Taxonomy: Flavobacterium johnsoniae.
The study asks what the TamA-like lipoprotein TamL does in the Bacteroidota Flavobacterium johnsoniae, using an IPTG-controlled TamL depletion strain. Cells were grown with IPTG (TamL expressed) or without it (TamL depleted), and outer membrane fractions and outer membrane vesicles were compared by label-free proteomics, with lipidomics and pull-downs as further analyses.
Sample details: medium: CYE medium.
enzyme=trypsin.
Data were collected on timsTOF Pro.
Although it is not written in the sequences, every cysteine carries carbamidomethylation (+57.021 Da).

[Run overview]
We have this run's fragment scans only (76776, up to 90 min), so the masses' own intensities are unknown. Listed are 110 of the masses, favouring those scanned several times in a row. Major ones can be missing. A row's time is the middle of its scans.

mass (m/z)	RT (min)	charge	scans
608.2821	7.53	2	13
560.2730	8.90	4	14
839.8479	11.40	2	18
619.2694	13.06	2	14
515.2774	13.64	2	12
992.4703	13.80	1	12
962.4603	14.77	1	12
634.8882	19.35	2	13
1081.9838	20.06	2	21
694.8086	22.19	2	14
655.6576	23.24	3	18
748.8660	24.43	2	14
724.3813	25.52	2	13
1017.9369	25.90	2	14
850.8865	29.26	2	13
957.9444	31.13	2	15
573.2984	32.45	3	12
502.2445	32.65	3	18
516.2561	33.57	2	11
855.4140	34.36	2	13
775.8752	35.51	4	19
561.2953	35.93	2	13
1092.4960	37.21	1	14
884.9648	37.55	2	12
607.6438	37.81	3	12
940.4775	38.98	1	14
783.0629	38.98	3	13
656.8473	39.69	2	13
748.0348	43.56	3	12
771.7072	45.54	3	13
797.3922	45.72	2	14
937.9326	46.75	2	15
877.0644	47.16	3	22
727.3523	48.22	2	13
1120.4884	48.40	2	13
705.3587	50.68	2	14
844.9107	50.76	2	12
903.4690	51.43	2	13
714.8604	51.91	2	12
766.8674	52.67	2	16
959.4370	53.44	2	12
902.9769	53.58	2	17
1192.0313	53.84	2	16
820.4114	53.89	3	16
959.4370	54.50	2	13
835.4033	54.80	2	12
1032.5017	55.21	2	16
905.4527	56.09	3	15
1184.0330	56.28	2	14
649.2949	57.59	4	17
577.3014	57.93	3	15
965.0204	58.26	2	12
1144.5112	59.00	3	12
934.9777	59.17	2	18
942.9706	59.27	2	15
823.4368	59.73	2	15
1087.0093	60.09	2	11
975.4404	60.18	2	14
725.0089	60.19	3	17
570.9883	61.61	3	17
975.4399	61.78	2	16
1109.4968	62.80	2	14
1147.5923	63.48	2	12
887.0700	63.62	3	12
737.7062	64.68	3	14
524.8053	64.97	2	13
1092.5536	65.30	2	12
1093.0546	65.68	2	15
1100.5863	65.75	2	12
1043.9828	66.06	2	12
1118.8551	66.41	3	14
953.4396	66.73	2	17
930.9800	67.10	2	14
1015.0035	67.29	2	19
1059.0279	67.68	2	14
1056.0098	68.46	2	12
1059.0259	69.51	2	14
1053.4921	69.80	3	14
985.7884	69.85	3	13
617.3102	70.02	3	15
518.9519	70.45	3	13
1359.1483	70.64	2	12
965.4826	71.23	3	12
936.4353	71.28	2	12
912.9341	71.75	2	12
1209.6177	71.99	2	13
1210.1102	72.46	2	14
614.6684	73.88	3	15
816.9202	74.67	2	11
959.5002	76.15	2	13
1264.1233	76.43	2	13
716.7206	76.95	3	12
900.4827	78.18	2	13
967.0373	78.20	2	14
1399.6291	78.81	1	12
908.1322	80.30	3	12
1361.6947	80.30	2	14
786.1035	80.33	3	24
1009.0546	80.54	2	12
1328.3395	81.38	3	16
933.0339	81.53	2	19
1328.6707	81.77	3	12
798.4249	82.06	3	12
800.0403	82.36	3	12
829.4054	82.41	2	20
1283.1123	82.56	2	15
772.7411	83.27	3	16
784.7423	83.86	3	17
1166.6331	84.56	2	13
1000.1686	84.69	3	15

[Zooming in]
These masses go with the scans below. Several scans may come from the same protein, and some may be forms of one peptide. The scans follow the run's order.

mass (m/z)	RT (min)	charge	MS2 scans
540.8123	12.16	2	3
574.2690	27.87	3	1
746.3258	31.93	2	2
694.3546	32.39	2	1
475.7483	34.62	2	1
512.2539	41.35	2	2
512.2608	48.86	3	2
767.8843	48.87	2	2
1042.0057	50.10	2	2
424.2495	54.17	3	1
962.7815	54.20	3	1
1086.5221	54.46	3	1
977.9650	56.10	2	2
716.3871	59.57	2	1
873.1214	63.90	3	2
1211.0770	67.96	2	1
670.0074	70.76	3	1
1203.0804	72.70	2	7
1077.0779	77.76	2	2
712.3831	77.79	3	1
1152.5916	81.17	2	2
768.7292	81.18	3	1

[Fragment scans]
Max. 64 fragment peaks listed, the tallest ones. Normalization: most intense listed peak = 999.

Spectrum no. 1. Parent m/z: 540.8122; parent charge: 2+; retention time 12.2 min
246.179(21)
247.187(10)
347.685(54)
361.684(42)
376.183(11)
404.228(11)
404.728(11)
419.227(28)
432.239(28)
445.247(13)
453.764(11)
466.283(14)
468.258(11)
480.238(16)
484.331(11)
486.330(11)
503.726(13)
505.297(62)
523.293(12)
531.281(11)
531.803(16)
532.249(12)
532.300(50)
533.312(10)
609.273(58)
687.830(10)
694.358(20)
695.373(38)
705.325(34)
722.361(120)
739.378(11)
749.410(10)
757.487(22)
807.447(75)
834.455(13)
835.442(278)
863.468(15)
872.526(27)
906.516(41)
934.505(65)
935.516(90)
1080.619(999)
Best hit: AHDRELIVK
Conf.: high
Could also be: none
Marked peaks: {"y2": 246.179, "b6(2+)": 361.684, "b4": 480.238, "y8(2+)": 505.297, "precursor-H2O(2+)": 531.803, "precursor-NH3(2+)": 532.300, "b5": 609.273, "b6-NH3": 705.325, "b6": 722.361, "y6": 757.487, "a7": 807.447, "b7": 835.442, "y7": 872.526, "a8": 906.516, "b8": 934.505, "precursor": 1080.619}

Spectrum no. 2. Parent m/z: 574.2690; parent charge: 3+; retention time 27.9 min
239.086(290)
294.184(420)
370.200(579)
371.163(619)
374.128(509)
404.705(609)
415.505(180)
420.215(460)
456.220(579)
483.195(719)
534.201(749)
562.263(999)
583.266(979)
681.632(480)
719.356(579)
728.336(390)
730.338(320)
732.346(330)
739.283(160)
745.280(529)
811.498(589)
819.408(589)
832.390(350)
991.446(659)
Best hit: TKVASMSNGDFYGSEK
Conf.: fairly high
Could also be: none
Marked peaks: {"SNGD internal": 374.128, "y4": 420.215, "y5": 583.266, "y6": 730.338, "b8": 819.408, "b10": 991.446}

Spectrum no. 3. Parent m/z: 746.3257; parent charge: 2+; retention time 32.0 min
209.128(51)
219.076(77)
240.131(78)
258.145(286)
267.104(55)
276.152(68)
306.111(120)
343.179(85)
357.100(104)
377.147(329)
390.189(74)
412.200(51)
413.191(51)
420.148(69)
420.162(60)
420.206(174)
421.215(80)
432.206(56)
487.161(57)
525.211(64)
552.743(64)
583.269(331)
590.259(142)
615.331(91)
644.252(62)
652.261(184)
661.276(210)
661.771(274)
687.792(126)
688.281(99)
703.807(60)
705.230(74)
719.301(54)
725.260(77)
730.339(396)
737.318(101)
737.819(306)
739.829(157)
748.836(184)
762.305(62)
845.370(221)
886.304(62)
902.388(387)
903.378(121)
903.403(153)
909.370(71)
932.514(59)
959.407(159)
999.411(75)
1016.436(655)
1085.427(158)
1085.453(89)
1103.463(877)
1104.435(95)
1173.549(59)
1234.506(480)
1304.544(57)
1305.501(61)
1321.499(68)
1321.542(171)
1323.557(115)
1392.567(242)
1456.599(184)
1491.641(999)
Against scan 2, this peptide measures about 229.15 Da lighter. Recurring here: scan 2's y4, y5 and y6. Shifted by that mass: that scan's b8 to 590.259 (b6 here), b10 to 762.305 (b8 here).
Best hit: VASMSNGDFYGSEK
Conf.: high
Could also be: none
Marked peaks: {"b3-H2O": 240.131, "b3": 258.145, "y2": 276.152, "SMS internal": 306.111, "ASMS internal": 377.147, "y4": 420.206, "y5": 583.269, "b6": 590.259, "y12-H2O(2+)": 652.261, "y12(2+)": 661.276, "y13-H2O(2+)": 687.792, "y13-NH3(2+)": 688.281, "y6": 730.339, "precursor-H2O(2+)": 737.318, "precursor-NH3(2+)": 737.819, "b8": 762.305, "y7": 845.370, "y8": 902.388, "b9": 909.370, "y9-NH3": 999.411, "y9": 1016.436, "y10-H2O": 1085.453, "y10": 1103.463, "y11": 1234.506, "y12": 1321.542, "y13": 1392.567, "precursor": 1491.641}

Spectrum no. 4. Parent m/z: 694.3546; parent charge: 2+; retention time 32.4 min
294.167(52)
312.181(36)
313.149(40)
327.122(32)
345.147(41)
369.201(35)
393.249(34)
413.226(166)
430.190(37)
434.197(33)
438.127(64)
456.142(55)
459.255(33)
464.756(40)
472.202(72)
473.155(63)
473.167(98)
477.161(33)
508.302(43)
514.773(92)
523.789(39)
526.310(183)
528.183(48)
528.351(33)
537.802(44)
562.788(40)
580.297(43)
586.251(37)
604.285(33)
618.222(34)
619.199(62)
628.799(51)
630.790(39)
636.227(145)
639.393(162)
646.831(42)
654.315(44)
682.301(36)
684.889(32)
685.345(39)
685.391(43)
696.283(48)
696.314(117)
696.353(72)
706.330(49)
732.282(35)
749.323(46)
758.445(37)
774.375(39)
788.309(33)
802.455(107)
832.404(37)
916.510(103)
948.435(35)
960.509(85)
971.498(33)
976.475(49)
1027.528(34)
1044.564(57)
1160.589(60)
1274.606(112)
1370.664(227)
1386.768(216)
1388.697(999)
Best hit: IDDQNYIITHR
Conf.: high
Could also be: none
Marked peaks: {"y2-H2O": 294.167, "y2": 312.181, "y3": 413.226, "b4": 472.202, "y4-H2O": 508.302, "y4": 526.310, "y9(2+)": 580.297, "b5": 586.251, "y10-H2O(2+)": 628.799, "y5": 639.393, "precursor-H2O(2+)": 685.345, "b6-NH3": 732.282, "b6": 749.323, "y6": 802.455, "y7": 916.510, "y8-NH3": 1027.528, "y8": 1044.564, "y10": 1274.606}

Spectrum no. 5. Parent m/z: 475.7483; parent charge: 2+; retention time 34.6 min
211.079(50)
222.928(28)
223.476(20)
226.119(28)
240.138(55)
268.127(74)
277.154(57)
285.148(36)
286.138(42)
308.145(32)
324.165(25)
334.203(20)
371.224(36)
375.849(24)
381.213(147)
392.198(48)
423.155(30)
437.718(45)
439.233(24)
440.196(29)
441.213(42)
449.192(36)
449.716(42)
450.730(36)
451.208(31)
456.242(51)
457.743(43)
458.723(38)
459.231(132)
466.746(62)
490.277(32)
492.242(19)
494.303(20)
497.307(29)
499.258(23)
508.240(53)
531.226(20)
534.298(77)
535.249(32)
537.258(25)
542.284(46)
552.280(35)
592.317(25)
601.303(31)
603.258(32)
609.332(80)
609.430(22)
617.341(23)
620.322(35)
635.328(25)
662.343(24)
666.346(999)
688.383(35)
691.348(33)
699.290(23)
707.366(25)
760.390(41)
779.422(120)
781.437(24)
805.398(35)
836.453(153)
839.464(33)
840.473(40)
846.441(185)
Best hit: NGLGDIYAK
Conf.: high
Could also be: none
Marked peaks: {"b3-NH3": 268.127, "IY internal": 277.154, "LGD internal": 286.138, "b4-H2O": 324.165, "y3": 381.213, "precursor-H2O(2+)": 466.746, "y4": 494.303, "b6-H2O": 552.280, "y5": 609.332, "y6": 666.346, "y7": 779.422, "y8": 836.453}

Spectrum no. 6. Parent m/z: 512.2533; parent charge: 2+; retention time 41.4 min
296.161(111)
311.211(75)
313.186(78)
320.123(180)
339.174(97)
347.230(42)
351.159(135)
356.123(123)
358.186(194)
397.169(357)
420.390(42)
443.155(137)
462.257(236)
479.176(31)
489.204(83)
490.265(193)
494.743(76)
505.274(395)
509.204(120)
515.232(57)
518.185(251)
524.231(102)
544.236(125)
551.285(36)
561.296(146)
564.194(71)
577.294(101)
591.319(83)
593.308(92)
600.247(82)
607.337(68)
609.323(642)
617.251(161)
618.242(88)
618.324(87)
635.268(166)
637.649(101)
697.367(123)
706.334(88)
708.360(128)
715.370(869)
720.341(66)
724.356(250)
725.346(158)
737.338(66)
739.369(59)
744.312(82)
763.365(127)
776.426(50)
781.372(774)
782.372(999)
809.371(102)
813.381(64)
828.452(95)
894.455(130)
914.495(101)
Best hit: ELGDFDTVK
Conf.: high
Could also be: none
Marked peaks: {"y5-H2O(2+)": 296.161, "GDF internal": 320.123, "y3": 347.230, "b4-H2O": 397.169, "y4": 462.257, "DFDT internal": 479.176, "b5-H2O": 544.236, "y5-H2O": 591.319, "y5": 609.323, "y6-H2O": 706.334, "y6": 724.356, "y7-H2O": 763.365, "y7": 781.372, "y8": 894.455}

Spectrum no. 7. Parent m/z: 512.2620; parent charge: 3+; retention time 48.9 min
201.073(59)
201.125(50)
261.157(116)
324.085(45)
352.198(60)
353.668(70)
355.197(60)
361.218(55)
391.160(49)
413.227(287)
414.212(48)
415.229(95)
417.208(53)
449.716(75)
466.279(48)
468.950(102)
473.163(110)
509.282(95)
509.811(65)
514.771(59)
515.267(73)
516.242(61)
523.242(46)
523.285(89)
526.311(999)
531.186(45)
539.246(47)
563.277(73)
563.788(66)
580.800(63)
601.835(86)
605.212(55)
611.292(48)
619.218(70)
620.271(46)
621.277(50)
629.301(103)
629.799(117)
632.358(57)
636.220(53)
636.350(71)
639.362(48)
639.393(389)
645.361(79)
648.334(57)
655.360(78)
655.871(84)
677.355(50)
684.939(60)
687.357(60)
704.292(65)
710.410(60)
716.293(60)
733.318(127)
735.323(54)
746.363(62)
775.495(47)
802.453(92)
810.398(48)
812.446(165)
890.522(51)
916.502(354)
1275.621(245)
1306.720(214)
Relative to scan 4, the neutral mass is about 147.07 Da heavier. Shared peaks include that scan's y3, y4, y5, y6 and y7. Shifted by that mass: that scan's b5 to 733.318 (b6 here).
Best hit: FIDDQNYIITHR
Conf.: high
Could also be: none
Marked peaks: {"b2": 261.157, "ITH internal": 352.198, "y3": 413.227, "DDQN internal": 473.163, "y4-NH3": 509.282, "y4": 526.311, "y10-NH3(2+)": 629.301, "y10-NH3(2+) M+1": 629.799, "y5": 639.393, "b6-NH3": 716.293, "b6": 733.318, "y6": 802.453, "y7": 916.502}

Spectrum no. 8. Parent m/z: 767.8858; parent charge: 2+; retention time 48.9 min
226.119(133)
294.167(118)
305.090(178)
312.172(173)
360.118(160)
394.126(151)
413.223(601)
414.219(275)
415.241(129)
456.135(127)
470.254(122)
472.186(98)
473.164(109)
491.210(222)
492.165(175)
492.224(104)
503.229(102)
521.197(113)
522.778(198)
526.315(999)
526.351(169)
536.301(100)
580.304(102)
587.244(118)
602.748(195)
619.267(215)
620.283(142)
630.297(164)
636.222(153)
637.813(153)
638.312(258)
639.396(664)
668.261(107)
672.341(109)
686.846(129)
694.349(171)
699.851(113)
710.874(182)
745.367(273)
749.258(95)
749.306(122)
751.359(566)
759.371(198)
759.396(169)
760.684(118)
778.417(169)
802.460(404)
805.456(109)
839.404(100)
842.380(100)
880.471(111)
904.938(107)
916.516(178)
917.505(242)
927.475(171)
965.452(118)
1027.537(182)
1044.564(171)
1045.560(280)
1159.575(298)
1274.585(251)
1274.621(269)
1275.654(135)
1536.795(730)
The same neutral mass as scan 7, at another charge and at about the same time. Recurring here: scan 7's y3, y4, y5, y6 and y7.
Best hit: FIDDQNYIITHR
Conf.: high
Could also be: none
Marked peaks: {"y2-H2O": 294.167, "y2": 312.172, "y3": 413.223, "DDQN internal": 473.164, "b4": 491.210, "DQNY internal": 521.197, "y8(2+)": 522.778, "y4": 526.315, "y9(2+)": 580.304, "b5": 619.267, "y10(2+)": 637.813, "y5": 639.396, "y11(2+)": 694.349, "precursor-NH3(2+)": 759.371, "y6": 802.460, "y7": 916.516, "y8-NH3": 1027.537, "y8": 1044.564, "y9": 1159.575, "y10": 1274.621}

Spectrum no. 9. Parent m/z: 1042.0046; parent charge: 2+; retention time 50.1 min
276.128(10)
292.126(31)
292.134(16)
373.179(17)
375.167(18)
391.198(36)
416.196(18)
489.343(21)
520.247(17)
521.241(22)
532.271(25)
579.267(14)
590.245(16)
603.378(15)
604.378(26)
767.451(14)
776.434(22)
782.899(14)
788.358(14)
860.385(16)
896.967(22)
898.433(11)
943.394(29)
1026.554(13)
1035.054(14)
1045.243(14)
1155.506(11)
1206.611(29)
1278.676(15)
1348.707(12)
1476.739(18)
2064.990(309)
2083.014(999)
Best hit: QYVESQAAYNYYNTLKK
Conf.: fairly high
Could also be: none
Marked peaks: {"b2": 292.126, "b3": 391.198, "y4": 489.343, "b4": 520.247, "b5-NH3": 590.245, "y5": 603.378, "b7-H2O": 788.358, "b8-NH3": 860.385, "y9": 1206.611, "y11": 1348.707, "y12": 1476.739, "precursor": 2083.014}

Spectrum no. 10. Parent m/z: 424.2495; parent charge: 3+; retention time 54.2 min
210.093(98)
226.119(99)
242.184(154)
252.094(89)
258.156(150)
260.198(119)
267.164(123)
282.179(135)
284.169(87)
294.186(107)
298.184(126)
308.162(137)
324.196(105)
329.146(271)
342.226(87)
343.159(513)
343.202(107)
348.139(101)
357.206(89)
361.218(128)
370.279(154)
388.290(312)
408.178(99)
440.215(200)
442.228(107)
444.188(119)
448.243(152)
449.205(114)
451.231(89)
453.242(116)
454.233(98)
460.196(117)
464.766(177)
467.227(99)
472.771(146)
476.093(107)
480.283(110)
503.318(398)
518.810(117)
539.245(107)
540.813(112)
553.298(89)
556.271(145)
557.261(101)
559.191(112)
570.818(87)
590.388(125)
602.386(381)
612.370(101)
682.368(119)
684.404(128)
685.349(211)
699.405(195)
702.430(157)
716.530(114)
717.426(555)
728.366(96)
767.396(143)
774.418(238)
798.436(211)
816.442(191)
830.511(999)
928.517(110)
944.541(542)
Best hit: INVDLNVDKLK
Conf.: high
Could also be: none
Marked peaks: {"y2-H2O": 242.184, "y2": 260.198, "NVD internal": 329.146, "DLN internal": 343.159, "y3-H2O": 370.279, "y3": 388.290, "b4": 442.228, "y8(2+)": 472.771, "y4": 503.318, "y10-NH3(2+)": 570.818, "y5": 602.386, "y6-NH3": 699.405, "y8": 944.541}

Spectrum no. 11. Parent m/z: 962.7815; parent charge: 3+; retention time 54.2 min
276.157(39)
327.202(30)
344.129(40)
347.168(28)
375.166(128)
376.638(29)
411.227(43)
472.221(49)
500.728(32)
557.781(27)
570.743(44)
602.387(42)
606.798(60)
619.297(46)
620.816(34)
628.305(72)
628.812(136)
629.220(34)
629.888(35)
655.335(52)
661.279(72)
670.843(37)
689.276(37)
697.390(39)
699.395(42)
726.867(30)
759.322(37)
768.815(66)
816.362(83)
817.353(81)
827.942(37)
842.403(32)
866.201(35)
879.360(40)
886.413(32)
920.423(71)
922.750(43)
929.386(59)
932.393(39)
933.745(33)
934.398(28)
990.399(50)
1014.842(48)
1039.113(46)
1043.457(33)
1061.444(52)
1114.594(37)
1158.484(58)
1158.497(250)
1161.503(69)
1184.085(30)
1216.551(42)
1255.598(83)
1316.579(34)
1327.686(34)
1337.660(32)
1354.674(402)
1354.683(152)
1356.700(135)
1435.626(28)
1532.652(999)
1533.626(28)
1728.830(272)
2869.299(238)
Best hit: AAIAELQSHGYNVPNYPEDPQNDSEK
Conf.: fairly high
Could also be: none
Marked peaks: {"y2": 276.157, "b4": 327.202, "PNY internal": 375.166, "PNYP internal": 472.221, "y10-H2O(2+)": 570.743, "b12-H2O(2+)": 619.297, "b12(2+)": 628.305, "y11(2+)": 661.279, "b7": 697.390, "y14(2+)": 816.362, "y8": 932.393, "y18-NH3(2+)": 1043.457, "y9": 1061.444, "y10": 1158.497, "b12": 1255.598, "b13-NH3": 1337.660, "b13": 1354.674, "y13": 1532.652, "b16": 1728.830}

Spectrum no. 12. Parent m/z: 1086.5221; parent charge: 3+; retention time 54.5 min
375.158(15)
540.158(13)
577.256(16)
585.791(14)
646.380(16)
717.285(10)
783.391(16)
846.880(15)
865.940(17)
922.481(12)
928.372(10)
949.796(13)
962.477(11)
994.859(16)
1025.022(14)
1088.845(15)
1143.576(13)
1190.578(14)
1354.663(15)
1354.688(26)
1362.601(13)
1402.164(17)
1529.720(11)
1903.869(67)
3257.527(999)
Best hit: AAIAELQSHGYNVPNYPEDPQ(deam)NDSEKEIK
Conf.: low
Could also be: AAIAELQSHGYNVPNYPEDPQNDSEKEIK via the M+1 peak, very low
The 1 Da shift has two readings: isotope or deamidation.
Marked peaks, taking the likeliest candidate: {"y10-H2O(2+)": 585.791, "y5": 646.380, "b15(2+)": 783.391, "y14(2+)": 846.880, "y8": 962.477, "b13": 1354.663, "b25-NH3(2+)": 1362.601, "y13": 1529.720, "y16": 1903.869, "precursor": 3257.527}

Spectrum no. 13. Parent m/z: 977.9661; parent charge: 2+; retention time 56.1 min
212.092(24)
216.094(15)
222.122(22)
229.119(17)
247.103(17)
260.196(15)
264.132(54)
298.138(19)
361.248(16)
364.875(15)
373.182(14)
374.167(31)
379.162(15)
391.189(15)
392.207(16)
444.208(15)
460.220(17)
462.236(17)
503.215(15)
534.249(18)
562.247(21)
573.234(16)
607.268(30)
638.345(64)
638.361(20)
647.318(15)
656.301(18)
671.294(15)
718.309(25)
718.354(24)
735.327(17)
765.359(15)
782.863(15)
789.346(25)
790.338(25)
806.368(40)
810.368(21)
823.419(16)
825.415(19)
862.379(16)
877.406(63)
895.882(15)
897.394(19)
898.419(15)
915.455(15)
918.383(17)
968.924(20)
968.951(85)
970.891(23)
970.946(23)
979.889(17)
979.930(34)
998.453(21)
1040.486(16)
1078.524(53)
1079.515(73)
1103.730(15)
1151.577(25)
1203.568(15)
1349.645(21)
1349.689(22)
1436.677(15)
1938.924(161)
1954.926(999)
Best hit: QYVESQAAYNYYNTLK
Conf.: high
Could also be: none
Marked peaks: {"y2": 260.196, "a2": 264.132, "y3": 361.248, "b3-H2O": 373.182, "b3-NH3": 374.167, "YNT internal": 379.162, "VESQ internal": 444.208, "b4-NH3": 503.215, "b5": 607.268, "y5": 638.345, "b6-NH3": 718.309, "y12(2+)": 718.354, "b6": 735.327, "y13(2+)": 782.863, "b7-NH3": 789.346, "b7": 806.368, "b8": 877.406, "y7-NH3": 898.419, "y7": 915.455, "precursor-H2O(2+)": 968.951, "b9": 1040.486, "y8": 1078.524, "y10-NH3": 1203.568, "precursor": 1954.926}

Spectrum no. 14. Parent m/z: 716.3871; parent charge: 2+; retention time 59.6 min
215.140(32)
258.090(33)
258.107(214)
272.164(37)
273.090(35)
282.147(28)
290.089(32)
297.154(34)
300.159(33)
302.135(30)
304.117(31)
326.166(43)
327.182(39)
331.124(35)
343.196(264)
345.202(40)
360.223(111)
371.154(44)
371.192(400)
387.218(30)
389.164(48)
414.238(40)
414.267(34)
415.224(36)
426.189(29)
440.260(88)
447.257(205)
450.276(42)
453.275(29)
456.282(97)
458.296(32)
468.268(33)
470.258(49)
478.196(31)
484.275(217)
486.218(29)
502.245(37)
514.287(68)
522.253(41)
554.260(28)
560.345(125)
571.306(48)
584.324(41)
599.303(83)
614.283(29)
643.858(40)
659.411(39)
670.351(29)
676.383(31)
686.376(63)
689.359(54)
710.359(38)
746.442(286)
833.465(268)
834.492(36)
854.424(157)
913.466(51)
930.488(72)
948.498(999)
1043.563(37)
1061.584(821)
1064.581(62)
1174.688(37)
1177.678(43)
Best hit: AGEIIDSSVLSVNK
Conf.: high
Could also be: none
Marked peaks: {"b3": 258.107, "y3-NH3": 343.196, "y3": 360.223, "b4": 371.192, "DSSV internal": 389.164, "LSVN internal": 414.238, "y4": 447.257, "a5": 456.282, "b5": 484.275, "y5": 560.345, "a6": 571.306, "b6": 599.303, "y12-NH3(2+)": 643.858, "y6": 659.411, "y7": 746.442, "y8": 833.465, "b9-H2O": 854.424, "y9-H2O": 930.488, "y9": 948.498, "y10-H2O": 1043.563, "y10": 1061.584, "y11": 1174.688}

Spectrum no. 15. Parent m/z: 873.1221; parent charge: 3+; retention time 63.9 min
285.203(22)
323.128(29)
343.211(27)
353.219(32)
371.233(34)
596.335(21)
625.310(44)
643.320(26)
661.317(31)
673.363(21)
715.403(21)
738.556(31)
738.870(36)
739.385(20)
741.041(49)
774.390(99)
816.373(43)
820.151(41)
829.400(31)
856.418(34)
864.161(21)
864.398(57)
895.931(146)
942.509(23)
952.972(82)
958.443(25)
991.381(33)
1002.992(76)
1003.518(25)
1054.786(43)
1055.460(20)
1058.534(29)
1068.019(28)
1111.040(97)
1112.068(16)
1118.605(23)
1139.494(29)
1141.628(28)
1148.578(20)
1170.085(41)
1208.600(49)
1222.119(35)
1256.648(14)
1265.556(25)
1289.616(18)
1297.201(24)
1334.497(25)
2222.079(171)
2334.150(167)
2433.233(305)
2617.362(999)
Best hit: SIVLAETLDEANDKFLANDKSPAR
Conf.: fairly high
Could also be: none
Marked peaks: {"y3": 343.211, "y6": 673.363, "y16(2+)": 895.931, "b9": 942.509, "y18(2+)": 1002.992, "y19-H2O(2+)": 1058.534, "y10": 1118.605, "b23(2+)": 1222.119, "b12": 1256.648, "precursor": 2617.362}

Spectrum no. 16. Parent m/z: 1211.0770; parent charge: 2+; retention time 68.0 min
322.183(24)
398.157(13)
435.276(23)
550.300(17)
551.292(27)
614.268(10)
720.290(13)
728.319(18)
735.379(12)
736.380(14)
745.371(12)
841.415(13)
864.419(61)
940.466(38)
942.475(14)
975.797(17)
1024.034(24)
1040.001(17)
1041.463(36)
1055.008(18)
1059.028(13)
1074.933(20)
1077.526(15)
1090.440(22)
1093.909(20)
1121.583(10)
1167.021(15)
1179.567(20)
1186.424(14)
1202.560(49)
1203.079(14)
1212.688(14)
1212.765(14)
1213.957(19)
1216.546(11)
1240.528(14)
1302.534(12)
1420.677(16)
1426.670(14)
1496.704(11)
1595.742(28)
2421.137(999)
Best hit: VVDQN(deam)GNVLM(ox)EQNVEANDIFR
Conf.: medium
Could also be: VVDQ(deam)NGNVLM(ox)EQNVEANDIFR, very low
Positional isomers that this scan does not fully resolve.
Marked peaks, taking the likeliest candidate: {"y2": 322.183, "y3": 435.276, "y4": 550.300, "b6": 614.268, "b7": 728.319, "y6": 735.379, "y7": 864.419, "b9": 940.466, "y9": 1077.526, "precursor-NH3(2+)": 1202.560, "b11": 1216.546, "precursor": 2421.137}

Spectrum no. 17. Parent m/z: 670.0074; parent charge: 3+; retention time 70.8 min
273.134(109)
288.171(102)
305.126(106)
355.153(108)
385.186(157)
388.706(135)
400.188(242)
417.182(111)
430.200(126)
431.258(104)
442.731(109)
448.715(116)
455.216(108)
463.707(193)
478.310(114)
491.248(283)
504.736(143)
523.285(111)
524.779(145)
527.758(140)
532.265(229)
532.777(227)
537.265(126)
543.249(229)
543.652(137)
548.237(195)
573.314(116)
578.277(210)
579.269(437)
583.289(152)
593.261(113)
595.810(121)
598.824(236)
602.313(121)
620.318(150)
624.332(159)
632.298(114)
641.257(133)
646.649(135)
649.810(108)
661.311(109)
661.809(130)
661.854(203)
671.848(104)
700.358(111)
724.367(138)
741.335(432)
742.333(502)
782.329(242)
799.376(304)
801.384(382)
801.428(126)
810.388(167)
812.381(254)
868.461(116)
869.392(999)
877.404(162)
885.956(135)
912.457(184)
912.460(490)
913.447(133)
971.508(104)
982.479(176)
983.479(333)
Best hit: unassigned

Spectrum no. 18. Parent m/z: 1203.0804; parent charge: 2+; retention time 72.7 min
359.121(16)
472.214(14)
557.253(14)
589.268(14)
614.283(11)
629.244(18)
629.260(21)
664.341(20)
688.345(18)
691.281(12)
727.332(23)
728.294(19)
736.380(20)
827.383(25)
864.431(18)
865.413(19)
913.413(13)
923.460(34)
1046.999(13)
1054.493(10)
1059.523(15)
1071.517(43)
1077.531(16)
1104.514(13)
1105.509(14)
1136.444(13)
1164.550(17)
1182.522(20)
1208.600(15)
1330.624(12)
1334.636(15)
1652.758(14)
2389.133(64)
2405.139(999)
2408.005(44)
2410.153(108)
Best hit: VVDQN(deam)GNVLMEQNVEANDIFR
Conf.: medium
Could also be: VVDQ(deam)NGNVLMEQNVEANDIFR, very low
Positional isomers that this scan does not fully resolve.
Marked peaks, taking the likeliest candidate: {"b5": 557.253, "b6": 614.283, "y5": 664.341, "b8": 827.383, "y7": 864.431, "b9-NH3": 923.460, "b10-NH3": 1054.493, "y9-H2O": 1059.523, "b10": 1071.517, "y9": 1077.531, "y11": 1334.636, "b15-H2O": 1652.758, "precursor": 2405.139}

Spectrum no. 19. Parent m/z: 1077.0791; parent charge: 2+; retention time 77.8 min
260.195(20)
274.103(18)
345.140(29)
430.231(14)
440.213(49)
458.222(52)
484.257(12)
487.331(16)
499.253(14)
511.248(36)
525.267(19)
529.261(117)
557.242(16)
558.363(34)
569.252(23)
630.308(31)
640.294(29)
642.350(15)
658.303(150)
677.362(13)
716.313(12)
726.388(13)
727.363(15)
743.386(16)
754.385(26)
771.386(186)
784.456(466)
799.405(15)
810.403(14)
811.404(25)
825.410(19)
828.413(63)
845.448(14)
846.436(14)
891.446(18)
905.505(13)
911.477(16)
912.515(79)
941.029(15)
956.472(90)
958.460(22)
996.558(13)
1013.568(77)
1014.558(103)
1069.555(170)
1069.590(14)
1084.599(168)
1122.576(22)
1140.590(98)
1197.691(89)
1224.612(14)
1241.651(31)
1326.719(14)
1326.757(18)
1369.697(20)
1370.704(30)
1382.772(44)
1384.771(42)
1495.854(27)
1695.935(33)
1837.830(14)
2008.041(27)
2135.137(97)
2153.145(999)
Best hit: TGDALAELGQLATQPEANIIK
Conf.: high
Could also be: none
Marked peaks: {"y2": 260.195, "b3": 274.103, "b4": 345.140, "a5": 430.231, "b5-H2O": 440.213, "b5": 458.222, "y4": 487.331, "b6-H2O": 511.248, "PEANI internal": 525.267, "b6": 529.261, "y5": 558.363, "a7": 630.308, "b7-H2O": 640.294, "b7": 658.303, "b8": 771.386, "y7": 784.456, "b9-H2O": 810.403, "b9": 828.413, "y8": 912.515, "b10": 956.472, "y9": 1013.568, "b11": 1069.555, "y10": 1084.599, "b12-H2O": 1122.576, "b12": 1140.590, "y11": 1197.691, "b13-NH3": 1224.612, "b13": 1241.651, "b14": 1369.697, "b14 M+1": 1370.704, "y13": 1382.772, "y14": 1495.854, "y16": 1695.935, "precursor": 2153.145}

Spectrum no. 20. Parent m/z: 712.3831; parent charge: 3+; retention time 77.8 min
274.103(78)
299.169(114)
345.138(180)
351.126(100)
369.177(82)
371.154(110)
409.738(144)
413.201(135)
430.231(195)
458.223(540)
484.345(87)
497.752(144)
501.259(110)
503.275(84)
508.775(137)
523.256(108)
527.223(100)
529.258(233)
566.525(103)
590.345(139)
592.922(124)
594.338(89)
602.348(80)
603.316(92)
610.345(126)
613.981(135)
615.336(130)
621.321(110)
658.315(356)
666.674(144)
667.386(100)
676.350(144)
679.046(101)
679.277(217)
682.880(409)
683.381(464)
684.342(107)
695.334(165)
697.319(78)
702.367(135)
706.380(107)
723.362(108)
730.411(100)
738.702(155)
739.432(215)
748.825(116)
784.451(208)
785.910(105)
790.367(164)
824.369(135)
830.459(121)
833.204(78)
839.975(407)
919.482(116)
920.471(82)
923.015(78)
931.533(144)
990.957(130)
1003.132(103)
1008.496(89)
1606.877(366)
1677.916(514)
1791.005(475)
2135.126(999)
Best hit: unidentified

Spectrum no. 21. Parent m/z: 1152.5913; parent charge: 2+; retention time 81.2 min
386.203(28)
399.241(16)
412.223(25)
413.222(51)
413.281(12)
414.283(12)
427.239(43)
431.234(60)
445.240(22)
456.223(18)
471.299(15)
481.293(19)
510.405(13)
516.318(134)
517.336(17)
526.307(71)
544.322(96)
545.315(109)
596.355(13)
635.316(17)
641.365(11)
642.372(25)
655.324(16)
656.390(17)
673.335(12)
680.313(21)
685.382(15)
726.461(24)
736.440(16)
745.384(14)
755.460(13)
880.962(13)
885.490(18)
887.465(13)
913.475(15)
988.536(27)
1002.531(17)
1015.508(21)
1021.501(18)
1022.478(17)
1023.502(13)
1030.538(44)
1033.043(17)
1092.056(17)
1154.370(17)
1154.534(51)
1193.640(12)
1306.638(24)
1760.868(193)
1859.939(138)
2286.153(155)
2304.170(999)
Best hit: MLSIVPLMNGGGLFETGAGGSAPK
Conf.: fairly high
Could also be: none
Marked peaks: {"b4-H2O": 427.239, "b4": 445.240, "b5-H2O": 526.307, "b5": 544.322, "b6": 641.365, "b7-H2O": 736.440, "y9": 745.384, "b8": 885.490, "y11": 1021.501, "y22(2+)": 1030.538, "y19": 1760.868, "y20": 1859.939, "precursor": 2304.170}

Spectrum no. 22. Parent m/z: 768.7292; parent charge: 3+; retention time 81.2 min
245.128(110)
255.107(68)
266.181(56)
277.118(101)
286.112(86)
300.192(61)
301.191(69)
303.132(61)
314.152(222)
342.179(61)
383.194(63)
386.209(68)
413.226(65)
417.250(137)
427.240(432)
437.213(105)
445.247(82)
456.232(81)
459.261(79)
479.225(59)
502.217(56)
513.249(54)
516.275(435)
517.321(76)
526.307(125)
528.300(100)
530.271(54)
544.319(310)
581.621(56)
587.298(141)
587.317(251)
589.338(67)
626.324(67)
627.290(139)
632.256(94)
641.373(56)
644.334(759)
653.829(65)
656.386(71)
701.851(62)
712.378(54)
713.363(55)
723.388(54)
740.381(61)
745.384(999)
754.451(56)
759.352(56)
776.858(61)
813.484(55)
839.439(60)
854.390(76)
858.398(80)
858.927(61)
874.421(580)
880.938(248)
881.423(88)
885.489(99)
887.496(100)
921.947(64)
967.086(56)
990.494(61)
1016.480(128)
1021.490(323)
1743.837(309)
Same neutral mass as scan 21, at another charge and at about the same time. The peaks in common include that scan's b4, b5, b6, b8, y9 and y11.
Best hit: MLSIVPLMNGGGLFETGAGGSAPK
Conf.: high
Could also be: none
Marked peaks: {"b2": 245.128, "FE internal": 277.118, "NGGG internal": 286.112, "SIV internal": 300.192, "b3-H2O": 314.152, "a4": 417.250, "b4-H2O": 427.240, "b4": 445.247, "y5": 459.261, "PLMNG internal": 513.249, "y6": 516.275, "b5-H2O": 526.307, "b5": 544.319, "y13-H2O(2+)": 587.298, "y7": 587.317, "y8-H2O": 626.324, "b6": 641.373, "y8": 644.334, "y9": 745.384, "b7": 754.451, "y10": 874.421, "y19(2+)": 880.938, "b8": 885.489, "y20-NH3(2+)": 921.947, "y11": 1021.490, "y19-NH3": 1743.837}

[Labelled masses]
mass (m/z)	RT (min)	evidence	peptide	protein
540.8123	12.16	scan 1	AHDRELIVK	Isocitrate dehydrogenase [NADP] (A5FHV4)
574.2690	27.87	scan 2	TKVASMSNGDFYGSEK	Isocitrate dehydrogenase [NADP] (A5FHV4)
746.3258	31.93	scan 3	VASMSNGDFYGSEK	Isocitrate dehydrogenase [NADP] (A5FHV4)
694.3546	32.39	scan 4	IDDQNYIITHR	Hypothetical lipoprotein (A5FJZ6)
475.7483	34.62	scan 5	NGLGDIYAK	Isocitrate dehydrogenase [NADP] (A5FHV4)
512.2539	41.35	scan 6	ELGDFDTVK	Putative auto-transporter adhesin, head GIN domain (A0A1M5HMU5)
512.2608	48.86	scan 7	FIDDQNYIITHR	Hypothetical lipoprotein (A5FJZ6)
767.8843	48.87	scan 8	FIDDQNYIITHR	Hypothetical lipoprotein (A5FJZ6)
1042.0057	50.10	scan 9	QYVESQAAYNYYNTLKK	Hypothetical lipoprotein (A5FJZ6)
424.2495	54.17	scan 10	INVDLNVDKLK	Putative auto-transporter adhesin, head GIN domain (A0A1M5HMU5)
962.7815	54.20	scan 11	AAIAELQSHGYNVPNYPEDPQNDSEK	Isocitrate dehydrogenase [NADP] (A5FHV4)
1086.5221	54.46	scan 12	AAIAELQSHGYNVPNYPEDPQ(deam)NDSEKEIK (only a guess)	Isocitrate dehydrogenase [NADP] (A5FHV4), if the peptide is right
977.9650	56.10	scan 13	QYVESQAAYNYYNTLK	Hypothetical lipoprotein (A5FJZ6)
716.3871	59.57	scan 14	AGEIIDSSVLSVNK	Isocitrate dehydrogenase [NADP] (A5FHV4)
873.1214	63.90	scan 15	SIVLAETLDEANDKFLANDKSPAR	a variant or close relative of Isocitrate dehydrogenase [NADP] (A5FHV4)
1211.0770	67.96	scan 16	VVDQN(deam)GNVLM(ox)EQNVEANDIFR (site uncertain)	Isocitrate dehydrogenase [NADP] (A5FHV4)
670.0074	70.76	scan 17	unknown	-
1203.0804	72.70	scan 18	VVDQN(deam)GNVLMEQNVEANDIFR (site uncertain)	Isocitrate dehydrogenase [NADP] (A5FHV4)
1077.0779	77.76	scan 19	TGDALAELGQLATQPEANIIK	Isocitrate dehydrogenase [NADP] (A5FHV4)
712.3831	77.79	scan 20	unknown	-
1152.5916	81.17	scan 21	MLSIVPLMNGGGLFETGAGGSAPK	Isocitrate dehydrogenase [NADP] (A5FHV4)
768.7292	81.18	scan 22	MLSIVPLMNGGGLFETGAGGSAPK	Isocitrate dehydrogenase [NADP] (A5FHV4)

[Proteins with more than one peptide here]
- Scans 1, 2, 3, 5, 11, 14, 15, 16, 18, 19, 21 and 22: 10 peptides of Isocitrate dehydrogenase [NADP] (Fjoh_2181, A5FHV4) or of its close relatives. Scan 12 may belong here too.
- Scans 4, 7, 8, 9 and 13: 4 peptides of Hypothetical lipoprotein (Fjoh_1436, A5FJZ6). These scans cover residues 232-243 and 250-266 of its 397 residues.
- Scans 6 and 10: 2 peptides of Putative auto-transporter adhesin, head GIN domain (SAMN05444388_101928, A0A1M5HMU5). These scans cover residues 23-31 and 123-133 of its 222 residues.